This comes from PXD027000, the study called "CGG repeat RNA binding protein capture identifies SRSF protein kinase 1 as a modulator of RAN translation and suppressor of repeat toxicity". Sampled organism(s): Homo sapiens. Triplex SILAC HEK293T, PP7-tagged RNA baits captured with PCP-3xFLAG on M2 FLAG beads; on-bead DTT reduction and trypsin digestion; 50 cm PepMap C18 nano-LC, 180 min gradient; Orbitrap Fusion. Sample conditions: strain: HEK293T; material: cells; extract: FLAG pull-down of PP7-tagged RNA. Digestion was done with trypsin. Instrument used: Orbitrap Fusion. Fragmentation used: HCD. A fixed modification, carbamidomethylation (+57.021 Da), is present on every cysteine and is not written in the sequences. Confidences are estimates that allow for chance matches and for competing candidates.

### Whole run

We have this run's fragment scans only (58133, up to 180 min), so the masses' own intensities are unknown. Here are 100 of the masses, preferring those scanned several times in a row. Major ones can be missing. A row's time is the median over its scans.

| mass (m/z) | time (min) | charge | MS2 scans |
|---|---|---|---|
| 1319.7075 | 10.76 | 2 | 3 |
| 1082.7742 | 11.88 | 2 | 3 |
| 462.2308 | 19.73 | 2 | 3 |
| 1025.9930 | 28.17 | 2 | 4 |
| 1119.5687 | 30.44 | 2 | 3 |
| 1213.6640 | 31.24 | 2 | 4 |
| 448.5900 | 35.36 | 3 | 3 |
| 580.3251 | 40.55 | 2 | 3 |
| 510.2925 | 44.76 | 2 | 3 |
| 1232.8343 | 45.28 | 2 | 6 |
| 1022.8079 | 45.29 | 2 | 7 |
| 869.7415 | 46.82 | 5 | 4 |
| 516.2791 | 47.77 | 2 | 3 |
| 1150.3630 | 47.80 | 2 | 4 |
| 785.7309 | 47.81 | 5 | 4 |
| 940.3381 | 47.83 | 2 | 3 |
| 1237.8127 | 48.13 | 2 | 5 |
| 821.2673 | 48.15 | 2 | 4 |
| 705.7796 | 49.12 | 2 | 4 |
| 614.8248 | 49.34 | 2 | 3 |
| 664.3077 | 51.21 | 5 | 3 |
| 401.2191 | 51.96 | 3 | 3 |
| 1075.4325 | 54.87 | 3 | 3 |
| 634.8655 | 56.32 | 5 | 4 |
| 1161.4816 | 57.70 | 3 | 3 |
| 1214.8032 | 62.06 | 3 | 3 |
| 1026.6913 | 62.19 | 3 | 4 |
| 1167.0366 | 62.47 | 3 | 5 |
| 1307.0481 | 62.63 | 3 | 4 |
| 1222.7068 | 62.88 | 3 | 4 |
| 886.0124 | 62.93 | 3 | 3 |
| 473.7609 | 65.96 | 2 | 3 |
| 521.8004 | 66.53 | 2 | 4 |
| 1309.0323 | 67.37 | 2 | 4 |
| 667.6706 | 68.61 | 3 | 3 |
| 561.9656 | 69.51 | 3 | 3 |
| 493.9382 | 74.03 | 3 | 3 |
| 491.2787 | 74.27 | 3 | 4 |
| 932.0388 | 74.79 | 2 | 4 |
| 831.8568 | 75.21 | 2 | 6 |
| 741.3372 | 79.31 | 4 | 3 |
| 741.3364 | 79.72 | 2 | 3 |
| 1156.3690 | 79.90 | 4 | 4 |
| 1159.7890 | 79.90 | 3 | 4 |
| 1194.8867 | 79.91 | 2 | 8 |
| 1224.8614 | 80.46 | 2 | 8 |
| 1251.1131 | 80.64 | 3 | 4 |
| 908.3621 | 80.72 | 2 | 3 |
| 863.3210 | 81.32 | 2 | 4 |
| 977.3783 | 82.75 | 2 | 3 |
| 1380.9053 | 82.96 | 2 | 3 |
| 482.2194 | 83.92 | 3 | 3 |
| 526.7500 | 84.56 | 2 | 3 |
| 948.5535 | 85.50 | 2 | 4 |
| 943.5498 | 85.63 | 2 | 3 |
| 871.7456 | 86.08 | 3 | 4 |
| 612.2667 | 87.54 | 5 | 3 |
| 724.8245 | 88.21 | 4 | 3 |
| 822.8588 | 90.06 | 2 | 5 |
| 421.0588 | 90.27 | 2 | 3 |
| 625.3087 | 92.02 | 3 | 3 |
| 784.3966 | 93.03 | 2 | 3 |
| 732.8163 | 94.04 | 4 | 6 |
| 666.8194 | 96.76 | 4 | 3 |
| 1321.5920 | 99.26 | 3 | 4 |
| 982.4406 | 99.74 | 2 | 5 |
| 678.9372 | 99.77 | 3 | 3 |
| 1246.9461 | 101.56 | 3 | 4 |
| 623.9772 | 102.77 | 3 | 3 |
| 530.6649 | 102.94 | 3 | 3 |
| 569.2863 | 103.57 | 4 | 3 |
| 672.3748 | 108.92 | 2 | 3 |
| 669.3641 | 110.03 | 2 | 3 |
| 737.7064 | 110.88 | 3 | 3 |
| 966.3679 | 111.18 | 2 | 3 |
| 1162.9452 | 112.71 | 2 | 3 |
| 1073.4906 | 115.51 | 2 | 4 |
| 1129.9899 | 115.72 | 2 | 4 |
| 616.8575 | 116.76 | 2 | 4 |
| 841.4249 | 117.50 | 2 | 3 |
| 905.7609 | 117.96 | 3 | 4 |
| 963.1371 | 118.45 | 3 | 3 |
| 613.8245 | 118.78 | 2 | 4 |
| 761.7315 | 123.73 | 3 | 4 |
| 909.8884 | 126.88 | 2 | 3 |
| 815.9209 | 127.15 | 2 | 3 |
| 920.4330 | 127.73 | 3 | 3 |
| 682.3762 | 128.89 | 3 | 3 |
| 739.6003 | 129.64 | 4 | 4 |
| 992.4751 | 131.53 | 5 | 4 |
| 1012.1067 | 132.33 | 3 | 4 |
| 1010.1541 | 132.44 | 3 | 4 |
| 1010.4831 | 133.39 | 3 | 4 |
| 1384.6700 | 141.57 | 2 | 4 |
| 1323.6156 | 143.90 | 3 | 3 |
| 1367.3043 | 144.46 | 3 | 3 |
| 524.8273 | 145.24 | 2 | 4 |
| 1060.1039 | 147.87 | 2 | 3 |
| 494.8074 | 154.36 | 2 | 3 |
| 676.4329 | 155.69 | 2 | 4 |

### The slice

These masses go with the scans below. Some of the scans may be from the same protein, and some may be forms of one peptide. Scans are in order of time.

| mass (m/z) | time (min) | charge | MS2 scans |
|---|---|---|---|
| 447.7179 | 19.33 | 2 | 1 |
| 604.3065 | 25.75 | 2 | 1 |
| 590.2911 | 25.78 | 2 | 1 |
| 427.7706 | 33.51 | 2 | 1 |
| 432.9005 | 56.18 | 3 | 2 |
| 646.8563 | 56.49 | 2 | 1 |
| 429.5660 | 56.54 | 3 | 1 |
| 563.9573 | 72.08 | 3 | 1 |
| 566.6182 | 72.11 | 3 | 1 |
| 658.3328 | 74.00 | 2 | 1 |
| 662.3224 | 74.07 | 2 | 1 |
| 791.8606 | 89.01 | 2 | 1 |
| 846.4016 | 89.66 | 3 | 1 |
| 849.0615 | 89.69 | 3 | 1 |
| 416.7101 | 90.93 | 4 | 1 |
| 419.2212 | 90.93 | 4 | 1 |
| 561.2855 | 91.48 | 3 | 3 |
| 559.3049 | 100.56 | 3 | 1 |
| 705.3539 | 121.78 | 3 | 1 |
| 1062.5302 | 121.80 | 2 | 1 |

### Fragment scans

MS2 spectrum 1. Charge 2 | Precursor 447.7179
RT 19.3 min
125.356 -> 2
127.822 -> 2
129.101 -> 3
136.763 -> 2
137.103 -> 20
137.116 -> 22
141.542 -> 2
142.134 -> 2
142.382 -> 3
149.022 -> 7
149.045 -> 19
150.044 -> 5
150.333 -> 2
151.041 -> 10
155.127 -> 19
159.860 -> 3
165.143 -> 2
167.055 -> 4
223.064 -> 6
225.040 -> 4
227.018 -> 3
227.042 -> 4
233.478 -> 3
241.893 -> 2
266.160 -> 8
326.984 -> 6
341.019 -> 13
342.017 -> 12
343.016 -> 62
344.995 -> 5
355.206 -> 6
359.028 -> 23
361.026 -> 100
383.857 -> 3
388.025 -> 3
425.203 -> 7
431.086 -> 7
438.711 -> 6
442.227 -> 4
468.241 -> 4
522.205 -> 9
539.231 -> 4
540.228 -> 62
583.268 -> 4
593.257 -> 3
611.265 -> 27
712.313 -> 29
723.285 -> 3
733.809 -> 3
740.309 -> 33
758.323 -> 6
Fragment assignments: y1 (155.127); y3 (355.206); b3 (425.203); b4 (540.228); b5 (611.265); b6 (740.309); y1-H2O (137.116); y2-H2O (266.160); b5-H2O (593.257); b6-NH3 (723.285); a5 (583.268); a6 (712.313); p-H2O²⁺ (438.711)
Best match: R(+10)EEDAEK(+8) (probable, 95%)
From: Splicing factor U2AF 35 kDa subunit (U2AF1, Q01081)

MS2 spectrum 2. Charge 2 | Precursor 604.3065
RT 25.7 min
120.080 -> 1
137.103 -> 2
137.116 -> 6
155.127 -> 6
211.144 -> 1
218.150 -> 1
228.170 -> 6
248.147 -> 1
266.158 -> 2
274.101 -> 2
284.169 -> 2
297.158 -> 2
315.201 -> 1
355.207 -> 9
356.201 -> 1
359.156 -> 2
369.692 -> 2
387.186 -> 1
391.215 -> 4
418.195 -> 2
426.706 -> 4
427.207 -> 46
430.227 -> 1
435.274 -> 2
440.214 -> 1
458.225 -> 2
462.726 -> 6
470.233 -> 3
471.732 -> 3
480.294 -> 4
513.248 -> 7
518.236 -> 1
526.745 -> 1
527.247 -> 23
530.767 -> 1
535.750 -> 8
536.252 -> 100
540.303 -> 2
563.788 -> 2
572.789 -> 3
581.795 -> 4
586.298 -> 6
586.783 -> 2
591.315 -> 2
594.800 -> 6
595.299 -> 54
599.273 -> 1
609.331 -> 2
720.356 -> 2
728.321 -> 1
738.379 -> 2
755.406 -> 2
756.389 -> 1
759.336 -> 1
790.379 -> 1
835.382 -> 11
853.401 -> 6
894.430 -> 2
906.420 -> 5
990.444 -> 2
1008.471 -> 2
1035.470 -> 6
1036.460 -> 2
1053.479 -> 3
Relative to scan 1, the neutral mass is about 313.18 Da heavier. Shared peaks include scan 1's y1 and y3. Moved by the same mass: that scan's b3 to 738.379 (b5 here), b4 to 853.401 (b6 here), b6 to 1053.479 (b8 here).
Fragment assignments: y1 (155.127); y2 (284.169); y3 (355.207); y4 (470.233); y5 (599.273); y6 (728.321); y7 (894.430); y8²⁺ (530.767); b3 (480.294); b4 (609.331); b5 (738.379); b5²⁺ (369.692); b6 (853.401); b6²⁺ (427.207); b7²⁺ (462.726); b8 (1053.479); b8²⁺ (527.247); y1-H2O (137.116); y2-H2O (266.158); b2-NH3 (297.158); b8-H2O (1035.470); b8-NH3 (1036.460); b8-H2O²⁺ (518.236); p-H2O²⁺ (595.299); R(+10)R(+10)EE internal (591.315); F immonium (120.080)
Best match: FR(+10)R(+10)EEDAEK(+8) (confident, 99%)
From: Splicing factor U2AF 35 kDa subunit (U2AF1, Q01081)

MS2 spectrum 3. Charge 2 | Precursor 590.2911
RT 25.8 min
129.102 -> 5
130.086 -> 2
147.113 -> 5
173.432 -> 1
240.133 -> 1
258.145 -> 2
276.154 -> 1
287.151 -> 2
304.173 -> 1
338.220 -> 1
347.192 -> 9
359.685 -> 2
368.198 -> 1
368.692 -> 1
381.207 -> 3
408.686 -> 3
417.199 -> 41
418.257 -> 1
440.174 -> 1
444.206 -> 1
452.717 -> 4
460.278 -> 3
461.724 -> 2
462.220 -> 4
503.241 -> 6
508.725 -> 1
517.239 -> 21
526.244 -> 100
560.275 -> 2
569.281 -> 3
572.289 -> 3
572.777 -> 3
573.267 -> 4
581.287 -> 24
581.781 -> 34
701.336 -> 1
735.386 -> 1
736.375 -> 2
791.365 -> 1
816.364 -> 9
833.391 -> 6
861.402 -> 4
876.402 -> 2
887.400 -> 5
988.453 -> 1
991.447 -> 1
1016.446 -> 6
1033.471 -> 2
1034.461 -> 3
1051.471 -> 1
Fragment assignments: y1 (147.113); y2 (276.154); y3 (347.192); y4 (462.220); y7 (876.402); b2 (304.173); b3 (460.278); b5²⁺ (359.685); b6 (833.391); b6²⁺ (417.199); b7²⁺ (452.717); b8 (1033.471); b8²⁺ (517.239); y1-H2O (129.102); y1-NH3 (130.086); y2-H2O (258.145); y4-H2O (444.206); b2-NH3 (287.151); b4-NH3 (572.289); b5-NH3 (701.336); b6-NH3 (816.364); b6-NH3²⁺ (408.686); b7-NH3 (887.400); b8-NH3 (1016.446); b8-NH3²⁺ (508.725); p-H2O²⁺ (581.287); p-NH3²⁺ (581.781)
Best match: FRREEDAEK (confident, 99%)
From: Splicing factor U2AF 35 kDa subunit (U2AF1, Q01081)

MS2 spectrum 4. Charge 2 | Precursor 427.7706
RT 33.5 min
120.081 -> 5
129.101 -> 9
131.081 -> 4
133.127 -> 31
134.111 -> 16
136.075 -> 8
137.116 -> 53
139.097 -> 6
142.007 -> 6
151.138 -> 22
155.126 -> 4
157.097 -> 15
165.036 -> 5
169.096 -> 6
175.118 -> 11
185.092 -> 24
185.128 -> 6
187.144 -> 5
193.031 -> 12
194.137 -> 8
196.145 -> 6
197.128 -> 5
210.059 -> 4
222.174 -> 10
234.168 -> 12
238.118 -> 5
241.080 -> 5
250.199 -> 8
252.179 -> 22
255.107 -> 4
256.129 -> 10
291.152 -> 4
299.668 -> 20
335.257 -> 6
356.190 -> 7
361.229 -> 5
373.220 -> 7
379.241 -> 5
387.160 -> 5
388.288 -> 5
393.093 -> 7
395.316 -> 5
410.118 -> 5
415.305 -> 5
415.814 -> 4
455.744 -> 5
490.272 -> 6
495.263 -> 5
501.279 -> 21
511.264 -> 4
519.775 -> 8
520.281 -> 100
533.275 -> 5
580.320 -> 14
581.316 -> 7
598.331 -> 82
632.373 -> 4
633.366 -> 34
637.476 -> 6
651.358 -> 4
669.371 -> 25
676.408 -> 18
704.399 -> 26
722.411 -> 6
Fragment assignments: y1 (151.138); y2 (222.174); y3 (335.257); b4 (520.281); b5 (633.366); b6 (704.399); y1-H2O (133.127); y1-NH3 (134.111); a6 (676.408)
Best match: IR(+6)EDIAK(+4) (probable, 90%)
From: Pre-mRNA-splicing factor SLU7 (SLU7, O95391)

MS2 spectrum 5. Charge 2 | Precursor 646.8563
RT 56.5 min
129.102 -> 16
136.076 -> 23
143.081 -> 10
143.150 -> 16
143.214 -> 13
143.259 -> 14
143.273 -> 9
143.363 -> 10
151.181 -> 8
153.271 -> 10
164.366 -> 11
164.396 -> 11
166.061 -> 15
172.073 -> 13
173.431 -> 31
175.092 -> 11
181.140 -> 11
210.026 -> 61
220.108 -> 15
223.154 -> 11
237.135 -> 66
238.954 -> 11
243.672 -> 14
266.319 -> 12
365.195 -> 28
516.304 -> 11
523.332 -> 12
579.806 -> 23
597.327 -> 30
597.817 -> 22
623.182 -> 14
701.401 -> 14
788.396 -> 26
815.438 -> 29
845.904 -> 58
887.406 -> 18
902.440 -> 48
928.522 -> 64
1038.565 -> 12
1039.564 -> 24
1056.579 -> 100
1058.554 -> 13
Fragment assignments: y1 (181.140); y4 (523.332); y6 (815.438); y7 (928.522); y8 (1056.579); y9²⁺ (597.327); b2 (237.135); b3 (365.195); y8-H2O (1038.565); y8-NH3 (1039.564); Y immonium (136.076)
Best match: VHQLYETIQR(+6) (confident, 99%)
From: Dynactin subunit 2 (DCTN2, Q13561)

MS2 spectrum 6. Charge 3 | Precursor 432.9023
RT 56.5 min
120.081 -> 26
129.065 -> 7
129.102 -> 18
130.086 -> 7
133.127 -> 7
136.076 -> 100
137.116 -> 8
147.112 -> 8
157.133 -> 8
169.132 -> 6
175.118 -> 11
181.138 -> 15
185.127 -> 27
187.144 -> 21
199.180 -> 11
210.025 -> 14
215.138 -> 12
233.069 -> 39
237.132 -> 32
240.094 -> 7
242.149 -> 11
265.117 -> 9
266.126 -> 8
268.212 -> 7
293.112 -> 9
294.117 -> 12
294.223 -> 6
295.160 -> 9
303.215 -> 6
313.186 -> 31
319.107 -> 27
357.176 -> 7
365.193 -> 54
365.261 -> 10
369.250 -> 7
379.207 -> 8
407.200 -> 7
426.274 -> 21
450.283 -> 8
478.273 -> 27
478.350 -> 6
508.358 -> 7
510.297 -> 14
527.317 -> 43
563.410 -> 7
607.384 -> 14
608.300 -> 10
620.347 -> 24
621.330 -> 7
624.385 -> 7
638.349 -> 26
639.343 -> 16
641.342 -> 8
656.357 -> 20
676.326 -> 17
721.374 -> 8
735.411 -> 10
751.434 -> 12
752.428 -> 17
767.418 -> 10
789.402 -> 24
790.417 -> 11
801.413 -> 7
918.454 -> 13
Compared with scan 5, the neutral mass is about 3.99 Da heavier. Recurring here: scan 5's b2 and b3. Shifted by that mass: that scan's y1 to 185.127, y4 to 527.317.
Fragment assignments: y1 (185.127); y2 (313.186); y3 (426.274); y4 (527.317); y5 (656.357); b2 (237.132); b3 (365.193); b4 (478.273); b5 (641.342); y4-NH3 (510.297); y5-H2O (638.349); y5-NH3 (639.343); y6-H2O (801.413); a4 (450.283); TI-CO internal (187.144); TI internal (215.138); QL internal (242.149); YE-CO internal (265.117); HQ internal (266.126); YE internal (293.112); HQL internal (379.207); Y immonium (136.076)
Best match: VHQLYETIQR(+10) (confident, 99%)
From: Dynactin subunit 2 (DCTN2, Q13561)

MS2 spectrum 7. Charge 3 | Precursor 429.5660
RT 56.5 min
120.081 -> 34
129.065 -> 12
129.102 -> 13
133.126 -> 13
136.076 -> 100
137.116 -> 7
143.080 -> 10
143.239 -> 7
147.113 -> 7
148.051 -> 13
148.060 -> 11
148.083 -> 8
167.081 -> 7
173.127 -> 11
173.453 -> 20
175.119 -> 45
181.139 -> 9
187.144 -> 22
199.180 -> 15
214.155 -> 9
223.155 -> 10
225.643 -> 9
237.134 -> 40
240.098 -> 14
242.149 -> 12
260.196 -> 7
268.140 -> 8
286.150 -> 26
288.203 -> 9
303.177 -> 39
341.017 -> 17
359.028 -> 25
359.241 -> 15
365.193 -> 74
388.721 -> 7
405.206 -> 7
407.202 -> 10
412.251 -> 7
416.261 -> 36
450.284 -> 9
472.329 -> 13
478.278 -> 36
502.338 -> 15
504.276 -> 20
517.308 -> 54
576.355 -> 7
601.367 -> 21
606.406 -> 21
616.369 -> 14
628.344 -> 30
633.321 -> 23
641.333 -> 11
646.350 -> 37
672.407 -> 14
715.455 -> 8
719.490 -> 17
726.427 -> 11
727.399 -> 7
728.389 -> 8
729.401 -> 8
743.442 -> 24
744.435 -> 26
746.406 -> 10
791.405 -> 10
Against scan 5, the neutral mass is about 6.02 Da lighter. Shared peaks include scan 5's b2 and b3. Shifted by that mass: scan 5's y1 to 175.119, y4 to 517.308.
Fragment assignments: y1 (175.119); y2 (303.177); y3 (416.261); y4 (517.308); y5 (646.350); y6²⁺ (405.206); b2 (237.134); b3 (365.193); b4 (478.278); b5 (641.333); y2-NH3 (286.150); y5-H2O (628.344); y6-H2O (791.405); a4 (450.284); QL-CO internal (214.155); QL internal (242.149); Y immonium (136.076)
Best match: VHQLYETIQR (confident, 99%)
From: Dynactin subunit 2 (DCTN2, Q13561)

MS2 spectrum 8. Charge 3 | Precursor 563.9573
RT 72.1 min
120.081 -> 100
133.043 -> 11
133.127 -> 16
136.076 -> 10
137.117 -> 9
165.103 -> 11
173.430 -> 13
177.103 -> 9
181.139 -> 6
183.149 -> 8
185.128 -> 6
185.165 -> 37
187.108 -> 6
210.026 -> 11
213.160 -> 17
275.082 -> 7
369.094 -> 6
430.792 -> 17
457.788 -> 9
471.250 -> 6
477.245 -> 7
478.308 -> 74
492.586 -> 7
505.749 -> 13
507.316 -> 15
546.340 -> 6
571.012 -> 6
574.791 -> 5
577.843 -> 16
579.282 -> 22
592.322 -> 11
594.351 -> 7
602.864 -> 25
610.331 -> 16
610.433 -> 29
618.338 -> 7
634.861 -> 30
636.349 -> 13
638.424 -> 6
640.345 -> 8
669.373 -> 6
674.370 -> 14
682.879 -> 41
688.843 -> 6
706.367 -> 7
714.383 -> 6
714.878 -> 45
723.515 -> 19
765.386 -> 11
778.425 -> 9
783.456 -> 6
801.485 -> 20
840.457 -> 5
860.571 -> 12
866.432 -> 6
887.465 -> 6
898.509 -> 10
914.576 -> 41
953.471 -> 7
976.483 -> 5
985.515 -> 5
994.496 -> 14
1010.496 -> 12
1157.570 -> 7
Fragment assignments: y1 (181.139); y4 (478.308); y5 (610.433); y6 (723.515); y7 (860.571); y7²⁺ (430.792); y9²⁺ (577.843); y10²⁺ (634.861); y11²⁺ (714.878); y10-CH4SO²⁺ (602.864); y11-CH4SO²⁺ (682.879); y11-NH3²⁺ (706.367); F immonium (120.081); C(cam) immonium (133.043)
Best match: GGFCNFM(ox)HLK(+4)PISR(+6) (confident, 99%)
From: Splicing factor U2AF 35 kDa subunit (U2AF1, Q01081)

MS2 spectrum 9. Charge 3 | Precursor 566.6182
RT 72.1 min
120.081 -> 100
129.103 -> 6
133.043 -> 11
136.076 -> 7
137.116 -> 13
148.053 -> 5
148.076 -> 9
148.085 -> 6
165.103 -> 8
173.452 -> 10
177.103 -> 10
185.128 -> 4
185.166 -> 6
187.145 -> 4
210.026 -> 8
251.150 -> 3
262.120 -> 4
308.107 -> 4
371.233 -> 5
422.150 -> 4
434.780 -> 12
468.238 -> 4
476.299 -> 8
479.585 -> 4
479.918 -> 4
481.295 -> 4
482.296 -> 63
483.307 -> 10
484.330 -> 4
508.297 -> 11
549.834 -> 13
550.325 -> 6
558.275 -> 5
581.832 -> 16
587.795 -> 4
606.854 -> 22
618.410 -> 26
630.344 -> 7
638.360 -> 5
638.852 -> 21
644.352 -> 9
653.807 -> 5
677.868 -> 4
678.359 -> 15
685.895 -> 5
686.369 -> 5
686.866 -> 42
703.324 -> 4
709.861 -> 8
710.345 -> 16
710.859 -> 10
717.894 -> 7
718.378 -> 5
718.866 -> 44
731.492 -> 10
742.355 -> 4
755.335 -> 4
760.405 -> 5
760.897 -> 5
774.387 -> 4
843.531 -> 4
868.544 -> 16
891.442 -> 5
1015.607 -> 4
Relative to scan 8, the neutral mass is about 7.98 Da heavier. Moved by the same mass, divided by the ion's charge: scan 8's y5 to 618.410, y6 to 731.492, y7 to 868.544, y7²⁺ to 434.780, y9²⁺ to 581.832.
Fragment assignments: y1 (185.128); y4 (482.296); y5 (618.410); y6 (731.492); y7 (868.544); y7²⁺ (434.780); y8²⁺ (508.297); y9²⁺ (581.832); y10²⁺ (638.852); y11²⁺ (718.866); y11³⁺ (479.585); b3 (262.120); b4 (422.150); y8-CH4SO²⁺ (476.299); y9-CH4SO²⁺ (549.834); y10-CH4SO²⁺ (606.854); y10-NH3²⁺ (630.344); y11-CH4SO²⁺ (686.866); y11-H2O²⁺ (709.861); HL internal (251.150); FC internal (308.107); F immonium (120.081); C(cam) immonium (133.043); y11³⁺+i (479.918)
Best match: GGFCNFM(ox)HLK(+8)PISR(+10) (confident, 99%)
From: Splicing factor U2AF 35 kDa subunit (U2AF1, Q01081)

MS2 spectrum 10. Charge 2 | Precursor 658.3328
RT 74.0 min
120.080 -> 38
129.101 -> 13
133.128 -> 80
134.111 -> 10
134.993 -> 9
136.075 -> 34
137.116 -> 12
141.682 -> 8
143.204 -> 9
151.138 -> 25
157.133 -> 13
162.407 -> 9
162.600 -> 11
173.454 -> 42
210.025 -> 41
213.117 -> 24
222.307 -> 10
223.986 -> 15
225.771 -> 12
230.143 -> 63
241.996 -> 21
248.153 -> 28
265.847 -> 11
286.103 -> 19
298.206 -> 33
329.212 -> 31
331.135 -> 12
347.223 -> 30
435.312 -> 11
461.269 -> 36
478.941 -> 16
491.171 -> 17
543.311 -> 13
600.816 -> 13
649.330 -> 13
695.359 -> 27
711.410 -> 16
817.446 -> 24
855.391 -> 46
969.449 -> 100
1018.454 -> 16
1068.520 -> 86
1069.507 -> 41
Fragment assignments: y1 (151.138); y2 (298.206); y5 (695.359); y7 (969.449); y8 (1068.520); y9²⁺ (600.816); b2 (248.153); b3 (347.223); b4 (461.269); b7 (855.391); b8 (1018.454); y1-H2O (133.128); y1-NH3 (134.111); b2-H2O (230.143); b3-H2O (329.212); p-H2O²⁺ (649.330); F immonium (120.080); Y immonium (136.075)
Best match: DK(+4)VNCSFYFK(+4) (confident, 99%)
From: Splicing factor U2AF 35 kDa subunit (U2AF1, Q01081) (or a close relative)

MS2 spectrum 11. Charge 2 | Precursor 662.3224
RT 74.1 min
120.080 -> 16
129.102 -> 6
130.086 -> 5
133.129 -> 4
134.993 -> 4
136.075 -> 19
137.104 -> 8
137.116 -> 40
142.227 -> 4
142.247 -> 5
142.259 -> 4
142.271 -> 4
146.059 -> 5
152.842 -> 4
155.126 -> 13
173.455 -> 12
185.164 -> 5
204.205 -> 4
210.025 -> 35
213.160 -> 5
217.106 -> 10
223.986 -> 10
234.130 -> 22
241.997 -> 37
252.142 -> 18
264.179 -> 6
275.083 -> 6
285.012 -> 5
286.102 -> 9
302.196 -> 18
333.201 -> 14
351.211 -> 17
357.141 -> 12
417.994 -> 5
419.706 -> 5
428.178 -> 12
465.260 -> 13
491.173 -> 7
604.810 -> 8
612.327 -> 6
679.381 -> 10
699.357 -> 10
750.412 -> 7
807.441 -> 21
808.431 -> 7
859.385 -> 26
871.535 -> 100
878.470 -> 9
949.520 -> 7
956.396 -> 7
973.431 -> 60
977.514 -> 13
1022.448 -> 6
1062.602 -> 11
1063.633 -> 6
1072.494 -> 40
Fragment assignments: y1 (155.126); y2 (302.196); y4 (612.327); y5 (699.357); y7 (973.431); y8 (1072.494); y9²⁺ (604.810); b2 (252.142); b3 (351.211); b4 (465.260); b7 (859.385); b8 (1022.448); y1-H2O (137.116); y7-NH3 (956.396); b2-H2O (234.130); b3-H2O (333.201); NC internal (275.083); F immonium (120.080); Y immonium (136.075)
Best match: DK(+8)VNCSFYFK(+8) (confident, 99%)
From: Splicing factor U2AF 35 kDa subunit (U2AF1, Q01081) (or a close relative)

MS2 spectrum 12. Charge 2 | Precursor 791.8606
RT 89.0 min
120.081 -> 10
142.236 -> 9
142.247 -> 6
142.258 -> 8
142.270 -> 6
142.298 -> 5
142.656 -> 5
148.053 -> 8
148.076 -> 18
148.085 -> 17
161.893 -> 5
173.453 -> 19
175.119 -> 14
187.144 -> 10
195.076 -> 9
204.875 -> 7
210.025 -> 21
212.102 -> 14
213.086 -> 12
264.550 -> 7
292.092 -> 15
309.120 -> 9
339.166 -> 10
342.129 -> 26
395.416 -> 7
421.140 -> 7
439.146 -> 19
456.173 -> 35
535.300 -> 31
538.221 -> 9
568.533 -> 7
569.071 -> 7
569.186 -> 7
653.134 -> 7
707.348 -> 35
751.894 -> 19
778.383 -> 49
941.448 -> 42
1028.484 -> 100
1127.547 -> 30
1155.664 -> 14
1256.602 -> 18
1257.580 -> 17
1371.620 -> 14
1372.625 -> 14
Fragment assignments: y1 (175.119); y4 (535.300); y6 (707.348); y7 (778.383); y8 (941.448); y9 (1028.484); y10 (1127.547); y11 (1256.602); y12 (1371.620); b2 (212.102); b4 (456.173); b2-NH3 (195.076); b3-H2O (309.120); b4-NH3 (439.146); PD internal (213.086); PDE internal (342.129); F immonium (120.081); y12+i (1372.625)
Best match: NPDEVSYAGDNFVR (confident, 99%)
From: Pre-mRNA-splicing factor SLU7 (SLU7, O95391)

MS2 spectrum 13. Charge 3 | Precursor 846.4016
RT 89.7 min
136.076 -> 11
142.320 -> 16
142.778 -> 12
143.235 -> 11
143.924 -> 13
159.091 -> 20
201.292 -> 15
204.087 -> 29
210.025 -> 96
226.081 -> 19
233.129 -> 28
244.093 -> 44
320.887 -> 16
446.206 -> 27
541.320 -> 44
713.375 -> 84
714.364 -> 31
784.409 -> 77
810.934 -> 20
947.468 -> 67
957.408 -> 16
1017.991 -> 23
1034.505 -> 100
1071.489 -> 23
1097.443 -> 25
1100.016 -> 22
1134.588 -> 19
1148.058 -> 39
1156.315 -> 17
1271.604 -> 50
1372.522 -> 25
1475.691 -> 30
Fragment assignments: y4 (541.320); y6 (713.375); y7 (784.409); y8 (947.468); y9 (1034.505); b2 (244.093); b2-H2O (226.081); NPYA internal (446.206); Y immonium (136.076)
Best match: ENPYANAGK(+4)NPDEVSYAGDNFVR(+6) (probable, 90%)
From: Pre-mRNA-splicing factor SLU7 (SLU7, O95391)

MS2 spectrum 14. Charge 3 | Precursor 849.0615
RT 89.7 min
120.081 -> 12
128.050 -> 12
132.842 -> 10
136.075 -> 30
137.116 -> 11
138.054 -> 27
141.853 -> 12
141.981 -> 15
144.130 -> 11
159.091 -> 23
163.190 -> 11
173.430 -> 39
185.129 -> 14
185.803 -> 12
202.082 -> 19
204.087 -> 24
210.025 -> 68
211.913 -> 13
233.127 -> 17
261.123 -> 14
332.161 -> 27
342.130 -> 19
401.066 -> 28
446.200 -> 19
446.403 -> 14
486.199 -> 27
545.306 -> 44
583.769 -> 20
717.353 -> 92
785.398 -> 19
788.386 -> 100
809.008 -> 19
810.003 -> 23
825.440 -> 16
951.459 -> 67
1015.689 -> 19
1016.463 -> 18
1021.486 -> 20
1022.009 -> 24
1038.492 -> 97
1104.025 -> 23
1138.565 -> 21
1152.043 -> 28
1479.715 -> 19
Fragment assignments: y1 (185.129); y4 (545.306); y6 (717.353); y7 (788.386); y8 (951.459); y9 (1038.492); y19²⁺ (1021.486); b4-H2O (486.199); PY-CO internal (233.127); PY internal (261.123); PYA internal (332.161); PDE internal (342.130); NPYA internal (446.200); F immonium (120.081); Y immonium (136.075)
Best match: ENPYANAGK(+8)NPDEVSYAGDNFVR(+10) (probable, 90%)
From: Pre-mRNA-splicing factor SLU7 (SLU7, O95391)

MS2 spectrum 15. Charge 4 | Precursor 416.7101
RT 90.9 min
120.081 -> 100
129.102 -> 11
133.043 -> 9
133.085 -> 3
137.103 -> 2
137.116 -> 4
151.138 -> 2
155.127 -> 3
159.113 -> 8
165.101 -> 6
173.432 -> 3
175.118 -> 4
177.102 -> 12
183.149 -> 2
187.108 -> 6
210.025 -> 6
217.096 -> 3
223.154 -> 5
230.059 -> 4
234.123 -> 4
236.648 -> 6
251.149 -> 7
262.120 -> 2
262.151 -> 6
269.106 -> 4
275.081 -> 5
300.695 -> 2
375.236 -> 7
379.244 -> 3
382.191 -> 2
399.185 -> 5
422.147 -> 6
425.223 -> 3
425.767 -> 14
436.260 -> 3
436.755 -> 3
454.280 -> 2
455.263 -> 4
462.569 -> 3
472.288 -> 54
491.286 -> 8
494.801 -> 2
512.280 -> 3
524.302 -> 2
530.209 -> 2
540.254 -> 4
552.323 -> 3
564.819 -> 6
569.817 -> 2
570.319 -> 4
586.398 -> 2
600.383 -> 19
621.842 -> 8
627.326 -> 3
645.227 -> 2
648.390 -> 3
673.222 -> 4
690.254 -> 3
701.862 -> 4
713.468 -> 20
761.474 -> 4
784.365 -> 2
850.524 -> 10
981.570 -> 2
Compared with scan 8, this peptide measures about 26.04 Da lighter. Shifted by that mass, divided by the ion's charge: scan 8's y9²⁺ to 564.819, y10²⁺ to 621.842, y11²⁺ to 701.862.
Fragment assignments: y1 (175.118); y2 (262.151); y3 (375.236); y4 (472.288); y4²⁺ (236.648); y5 (600.383); y5²⁺ (300.695); y6 (713.468); y7 (850.524); y7²⁺ (425.767); y8 (981.570); y8²⁺ (491.286); y9²⁺ (564.819); y10²⁺ (621.842); y11²⁺ (701.862); b3 (262.120); b4 (422.147); y4-H2O (454.280); y4-NH3 (455.263); a3 (234.123); HL-CO internal (223.154); HL internal (251.149); MH internal (269.106); CN internal (275.081); HLK internal (379.244); MHL internal (382.191); F immonium (120.081); C(cam) immonium (133.043)
Best match: GGFCNFMHLKPISR (confident, 99%)
From: Splicing factor U2AF 35 kDa subunit (U2AF1, Q01081)

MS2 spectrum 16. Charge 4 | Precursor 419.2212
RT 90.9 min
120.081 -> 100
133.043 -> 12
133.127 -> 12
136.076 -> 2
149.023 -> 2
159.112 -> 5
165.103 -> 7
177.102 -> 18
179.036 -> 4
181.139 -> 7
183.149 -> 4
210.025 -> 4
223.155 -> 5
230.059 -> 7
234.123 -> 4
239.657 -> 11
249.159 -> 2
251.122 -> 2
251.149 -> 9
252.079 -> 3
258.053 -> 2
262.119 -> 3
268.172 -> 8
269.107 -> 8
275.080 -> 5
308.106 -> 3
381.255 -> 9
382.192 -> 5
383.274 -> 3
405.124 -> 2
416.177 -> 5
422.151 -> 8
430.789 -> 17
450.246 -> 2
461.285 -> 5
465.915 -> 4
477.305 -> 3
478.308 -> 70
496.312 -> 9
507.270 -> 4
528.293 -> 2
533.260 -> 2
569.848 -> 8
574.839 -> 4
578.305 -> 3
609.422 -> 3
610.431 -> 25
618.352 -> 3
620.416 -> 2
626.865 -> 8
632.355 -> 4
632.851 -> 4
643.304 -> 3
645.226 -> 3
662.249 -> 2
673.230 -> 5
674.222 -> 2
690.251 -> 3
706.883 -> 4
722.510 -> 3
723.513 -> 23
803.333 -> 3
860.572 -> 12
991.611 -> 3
Against scan 8, this peptide measures about 15.99 Da lighter. Recurring here: scan 8's y1, y4, y5, y6, y7 and y7²⁺. Moved by the same mass, divided by the ion's charge: that scan's y9²⁺ to 569.848, y10²⁺ to 626.865, y11²⁺ to 706.883.
Fragment assignments: y1 (181.139); y2 (268.172); y3 (381.255); y4 (478.308); y4²⁺ (239.657); y5 (610.431); y6 (723.513); y7 (860.572); y7²⁺ (430.789); y8 (991.611); y8²⁺ (496.312); y9²⁺ (569.848); y10²⁺ (626.865); y11²⁺ (706.883); b3 (262.119); b4 (422.151); y4-NH3 (461.285); y10-NH3²⁺ (618.352); a3 (234.123); HL-CO internal (223.155); HL internal (251.149); MH internal (269.107); CN internal (275.080); FC internal (308.106); MHL internal (382.192); HLK(+4) internal (383.274); FMH internal (416.177); F immonium (120.081); C(cam) immonium (133.043)
Best match: GGFCNFMHLK(+4)PISR(+6) (confident, 99%)
From: Splicing factor U2AF 35 kDa subunit (U2AF1, Q01081)

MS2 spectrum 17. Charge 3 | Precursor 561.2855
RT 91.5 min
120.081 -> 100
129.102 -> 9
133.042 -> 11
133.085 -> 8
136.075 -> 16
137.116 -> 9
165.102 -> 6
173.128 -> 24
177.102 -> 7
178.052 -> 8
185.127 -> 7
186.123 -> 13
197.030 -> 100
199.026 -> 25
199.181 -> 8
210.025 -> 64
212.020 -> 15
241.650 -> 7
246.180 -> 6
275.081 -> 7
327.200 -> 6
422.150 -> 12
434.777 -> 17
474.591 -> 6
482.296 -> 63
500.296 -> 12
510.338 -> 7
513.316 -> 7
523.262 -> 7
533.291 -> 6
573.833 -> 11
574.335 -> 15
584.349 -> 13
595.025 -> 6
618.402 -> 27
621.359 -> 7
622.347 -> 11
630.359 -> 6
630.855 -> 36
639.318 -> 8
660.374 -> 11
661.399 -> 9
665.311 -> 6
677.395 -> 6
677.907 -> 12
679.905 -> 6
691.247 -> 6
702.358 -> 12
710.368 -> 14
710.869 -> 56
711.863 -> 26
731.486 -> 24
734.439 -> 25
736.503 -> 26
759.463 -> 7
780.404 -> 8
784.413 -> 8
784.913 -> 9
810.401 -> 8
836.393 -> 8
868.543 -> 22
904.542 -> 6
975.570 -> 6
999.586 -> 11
Relative to scan 9, this peptide measures about 16.00 Da lighter. Shared peaks include scan 9's b4, y1, y4, y5, y6, y7 and y7²⁺. Moved by the same mass, divided by the ion's charge: that scan's y8²⁺ to 500.296, y9²⁺ to 573.833, y10²⁺ to 630.855, y11²⁺ to 710.869.
Fragment assignments: y1 (185.127); y4 (482.296); y4²⁺ (241.650); y5 (618.402); y6 (731.486); y7 (868.543); y7²⁺ (434.777); y8 (999.586); y8²⁺ (500.296); y9²⁺ (573.833); y10²⁺ (630.855); y11²⁺ (710.869); y12²⁺ (784.413); b4 (422.150); y10-NH3²⁺ (622.347); y11-NH3²⁺ (702.358); CN internal (275.081); F immonium (120.081); C(cam) immonium (133.042); y9²⁺+i (574.335); y12²⁺+i (784.913)
Best match: GGFCNFMHLK(+8)PISR(+10) (confident, 99%)
From: Splicing factor U2AF 35 kDa subunit (U2AF1, Q01081)

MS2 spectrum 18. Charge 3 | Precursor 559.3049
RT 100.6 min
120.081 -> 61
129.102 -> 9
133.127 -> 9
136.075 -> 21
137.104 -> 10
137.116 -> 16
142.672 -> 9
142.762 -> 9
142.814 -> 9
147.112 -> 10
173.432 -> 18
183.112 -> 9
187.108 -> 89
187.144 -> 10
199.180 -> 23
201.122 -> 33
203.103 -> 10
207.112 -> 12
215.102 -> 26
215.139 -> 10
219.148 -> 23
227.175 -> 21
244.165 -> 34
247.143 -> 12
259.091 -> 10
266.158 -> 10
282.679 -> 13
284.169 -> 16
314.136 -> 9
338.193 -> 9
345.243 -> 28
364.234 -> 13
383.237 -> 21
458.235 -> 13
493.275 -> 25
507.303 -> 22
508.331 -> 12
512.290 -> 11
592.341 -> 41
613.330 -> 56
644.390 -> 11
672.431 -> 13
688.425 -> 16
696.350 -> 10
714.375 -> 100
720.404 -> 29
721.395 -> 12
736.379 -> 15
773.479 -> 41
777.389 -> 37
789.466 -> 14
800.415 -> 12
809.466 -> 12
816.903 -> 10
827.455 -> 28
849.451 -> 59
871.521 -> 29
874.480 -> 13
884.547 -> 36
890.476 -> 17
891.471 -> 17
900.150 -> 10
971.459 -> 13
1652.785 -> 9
Fragment assignments: y2 (284.169); y3 (383.237); y5 (613.330); y6 (714.375); y7 (827.455); b2 (227.175); b3 (364.234); b4 (493.275); b4²⁺ (247.143); b5 (592.341); b6 (720.404); b7 (849.451); y1-H2O (137.116); y2-H2O (266.158); a2 (199.180)
Best match: LLHEVQELTTEVEK(+8) (confident, 99%)
From: Dynactin subunit 2 (DCTN2, Q13561)

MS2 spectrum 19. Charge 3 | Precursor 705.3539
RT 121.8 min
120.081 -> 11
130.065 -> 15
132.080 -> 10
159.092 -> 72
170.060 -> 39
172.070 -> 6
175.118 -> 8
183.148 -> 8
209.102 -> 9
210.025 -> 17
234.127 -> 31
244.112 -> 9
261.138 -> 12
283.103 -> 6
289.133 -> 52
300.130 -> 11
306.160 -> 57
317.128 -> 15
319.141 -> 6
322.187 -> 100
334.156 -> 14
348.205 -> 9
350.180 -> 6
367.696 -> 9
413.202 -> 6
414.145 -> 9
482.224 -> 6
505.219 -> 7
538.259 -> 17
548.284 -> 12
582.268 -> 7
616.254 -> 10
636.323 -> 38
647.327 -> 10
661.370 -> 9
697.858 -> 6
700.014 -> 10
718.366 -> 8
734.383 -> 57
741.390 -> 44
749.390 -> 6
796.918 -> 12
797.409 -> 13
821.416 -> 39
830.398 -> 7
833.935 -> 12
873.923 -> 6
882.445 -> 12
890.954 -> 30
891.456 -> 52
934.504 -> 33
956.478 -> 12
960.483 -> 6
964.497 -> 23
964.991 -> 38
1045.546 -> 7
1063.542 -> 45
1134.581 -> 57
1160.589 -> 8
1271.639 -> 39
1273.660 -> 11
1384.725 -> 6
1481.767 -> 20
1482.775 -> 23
Fragment assignments: y1 (175.118); y2 (322.187); y4 (538.259); y6 (734.383); y6²⁺ (367.696); y7 (821.416); y8 (934.504); y9 (1063.542); y10 (1134.581); y11 (1271.639); y11²⁺ (636.323); y12 (1384.725); y13 (1481.767); y13²⁺ (741.390); y15²⁺ (833.935); y16²⁺ (890.954); b2 (334.156); b4 (505.219); b11²⁺ (647.327); y16-NH3²⁺ (882.445); b5-NH3 (616.254); b8-NH3²⁺ (482.224); b10-NH3²⁺ (582.268); a2 (306.160); NG internal (172.070); HA internal (209.102); NGQ internal (300.130); FNG internal (319.141); PIH internal (348.205); PVTD internal (413.202); PIHAE internal (548.284); PIHAEL internal (661.370); F immonium (120.081); W immonium (159.092); y16²⁺+i (891.456); y13+i (1482.775)
Best match: WFNGQPIHAELSPVTDFR (confident, 99%)
From: Splicing factor U2AF 35 kDa subunit (U2AF1, Q01081)

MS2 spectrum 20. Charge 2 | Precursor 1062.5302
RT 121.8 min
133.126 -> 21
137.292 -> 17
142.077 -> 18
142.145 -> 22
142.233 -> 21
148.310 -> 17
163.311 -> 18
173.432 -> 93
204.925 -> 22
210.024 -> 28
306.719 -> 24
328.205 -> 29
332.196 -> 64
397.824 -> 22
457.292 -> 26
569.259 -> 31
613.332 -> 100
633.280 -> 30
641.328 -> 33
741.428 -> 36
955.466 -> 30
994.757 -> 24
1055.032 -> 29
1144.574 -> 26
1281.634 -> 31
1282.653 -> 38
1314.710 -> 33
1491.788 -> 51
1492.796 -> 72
Against scan 19, the neutral mass is about 10.01 Da heavier. Moved by the same mass, divided by the ion's charge: scan 19's y2 to 332.196, y11²⁺ to 641.328, y13 to 1491.788.
Fragment assignments: y2 (332.196); y11²⁺ (641.328); y13 (1491.788); b5 (633.280); y13+i (1492.796)
Best match: WFNGQPIHAELSPVTDFR(+10) (possible, 60%) / something unlisted (possible, 40%)
From: Splicing factor U2AF 35 kDa subunit (U2AF1, Q01081), if the peptide is right

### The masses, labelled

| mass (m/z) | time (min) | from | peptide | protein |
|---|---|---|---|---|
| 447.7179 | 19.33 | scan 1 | R(+10)EEDAEK(+8) | U2AF1 |
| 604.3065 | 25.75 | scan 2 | FR(+10)R(+10)EEDAEK(+8) | U2AF1 |
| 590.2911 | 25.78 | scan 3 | FRREEDAEK | U2AF1 |
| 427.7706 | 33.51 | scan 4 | IR(+6)EDIAK(+4) | SLU7 |
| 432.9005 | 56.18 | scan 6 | VHQLYETIQR(+10) | DCTN2 |
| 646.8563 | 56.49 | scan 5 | VHQLYETIQR(+6) | DCTN2 |
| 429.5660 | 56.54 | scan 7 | VHQLYETIQR | DCTN2 |
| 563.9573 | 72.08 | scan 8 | GGFCNFM(ox)HLK(+4)PISR(+6) | U2AF1 |
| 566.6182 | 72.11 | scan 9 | GGFCNFM(ox)HLK(+8)PISR(+10) | U2AF1 |
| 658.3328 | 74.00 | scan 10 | DK(+4)VNCSFYFK(+4) | U2AF1 (or a close relative) |
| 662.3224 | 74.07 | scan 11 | DK(+8)VNCSFYFK(+8) | U2AF1 (or a close relative) |
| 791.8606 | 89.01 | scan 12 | NPDEVSYAGDNFVR | SLU7 |
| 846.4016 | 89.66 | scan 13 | ENPYANAGK(+4)NPDEVSYAGDNFVR(+6) | SLU7 |
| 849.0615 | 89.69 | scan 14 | ENPYANAGK(+8)NPDEVSYAGDNFVR(+10) | SLU7 |
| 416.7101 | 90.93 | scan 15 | GGFCNFMHLKPISR | U2AF1 |
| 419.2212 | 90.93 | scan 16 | GGFCNFMHLK(+4)PISR(+6) | U2AF1 |
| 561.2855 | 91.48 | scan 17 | GGFCNFMHLK(+8)PISR(+10) | U2AF1 |
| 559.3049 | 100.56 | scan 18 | LLHEVQELTTEVEK(+8) | DCTN2 |
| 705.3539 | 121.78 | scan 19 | WFNGQPIHAELSPVTDFR | U2AF1 |
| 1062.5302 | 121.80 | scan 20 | WFNGQPIHAELSPVTDFR(+10) (uncertain) | U2AF1, if the peptide is right |

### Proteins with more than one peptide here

- Scans 1, 2, 3, 8, 9, 10, 11, 15, 16, 17 and 19: 5 peptides of Splicing factor U2AF 35 kDa subunit (U2AF1, Q01081). These scans cover residues 14-23, 117-125, 134-151 and 166-179 of its 240 residues. 1 of the peptides could also come from a close relative. Scan 20 may belong here too.
- Scans 4, 12, 13 and 14: 3 peptides of Pre-mRNA-splicing factor SLU7 (SLU7, O95391). These scans cover residues 267-273 and 294-316 of its 586 residues.
- Scans 5, 6, 7 and 18: 2 peptides of Dynactin subunit 2 (DCTN2, Q13561). These scans cover residues 106-119 and 309-318 of its 401 residues.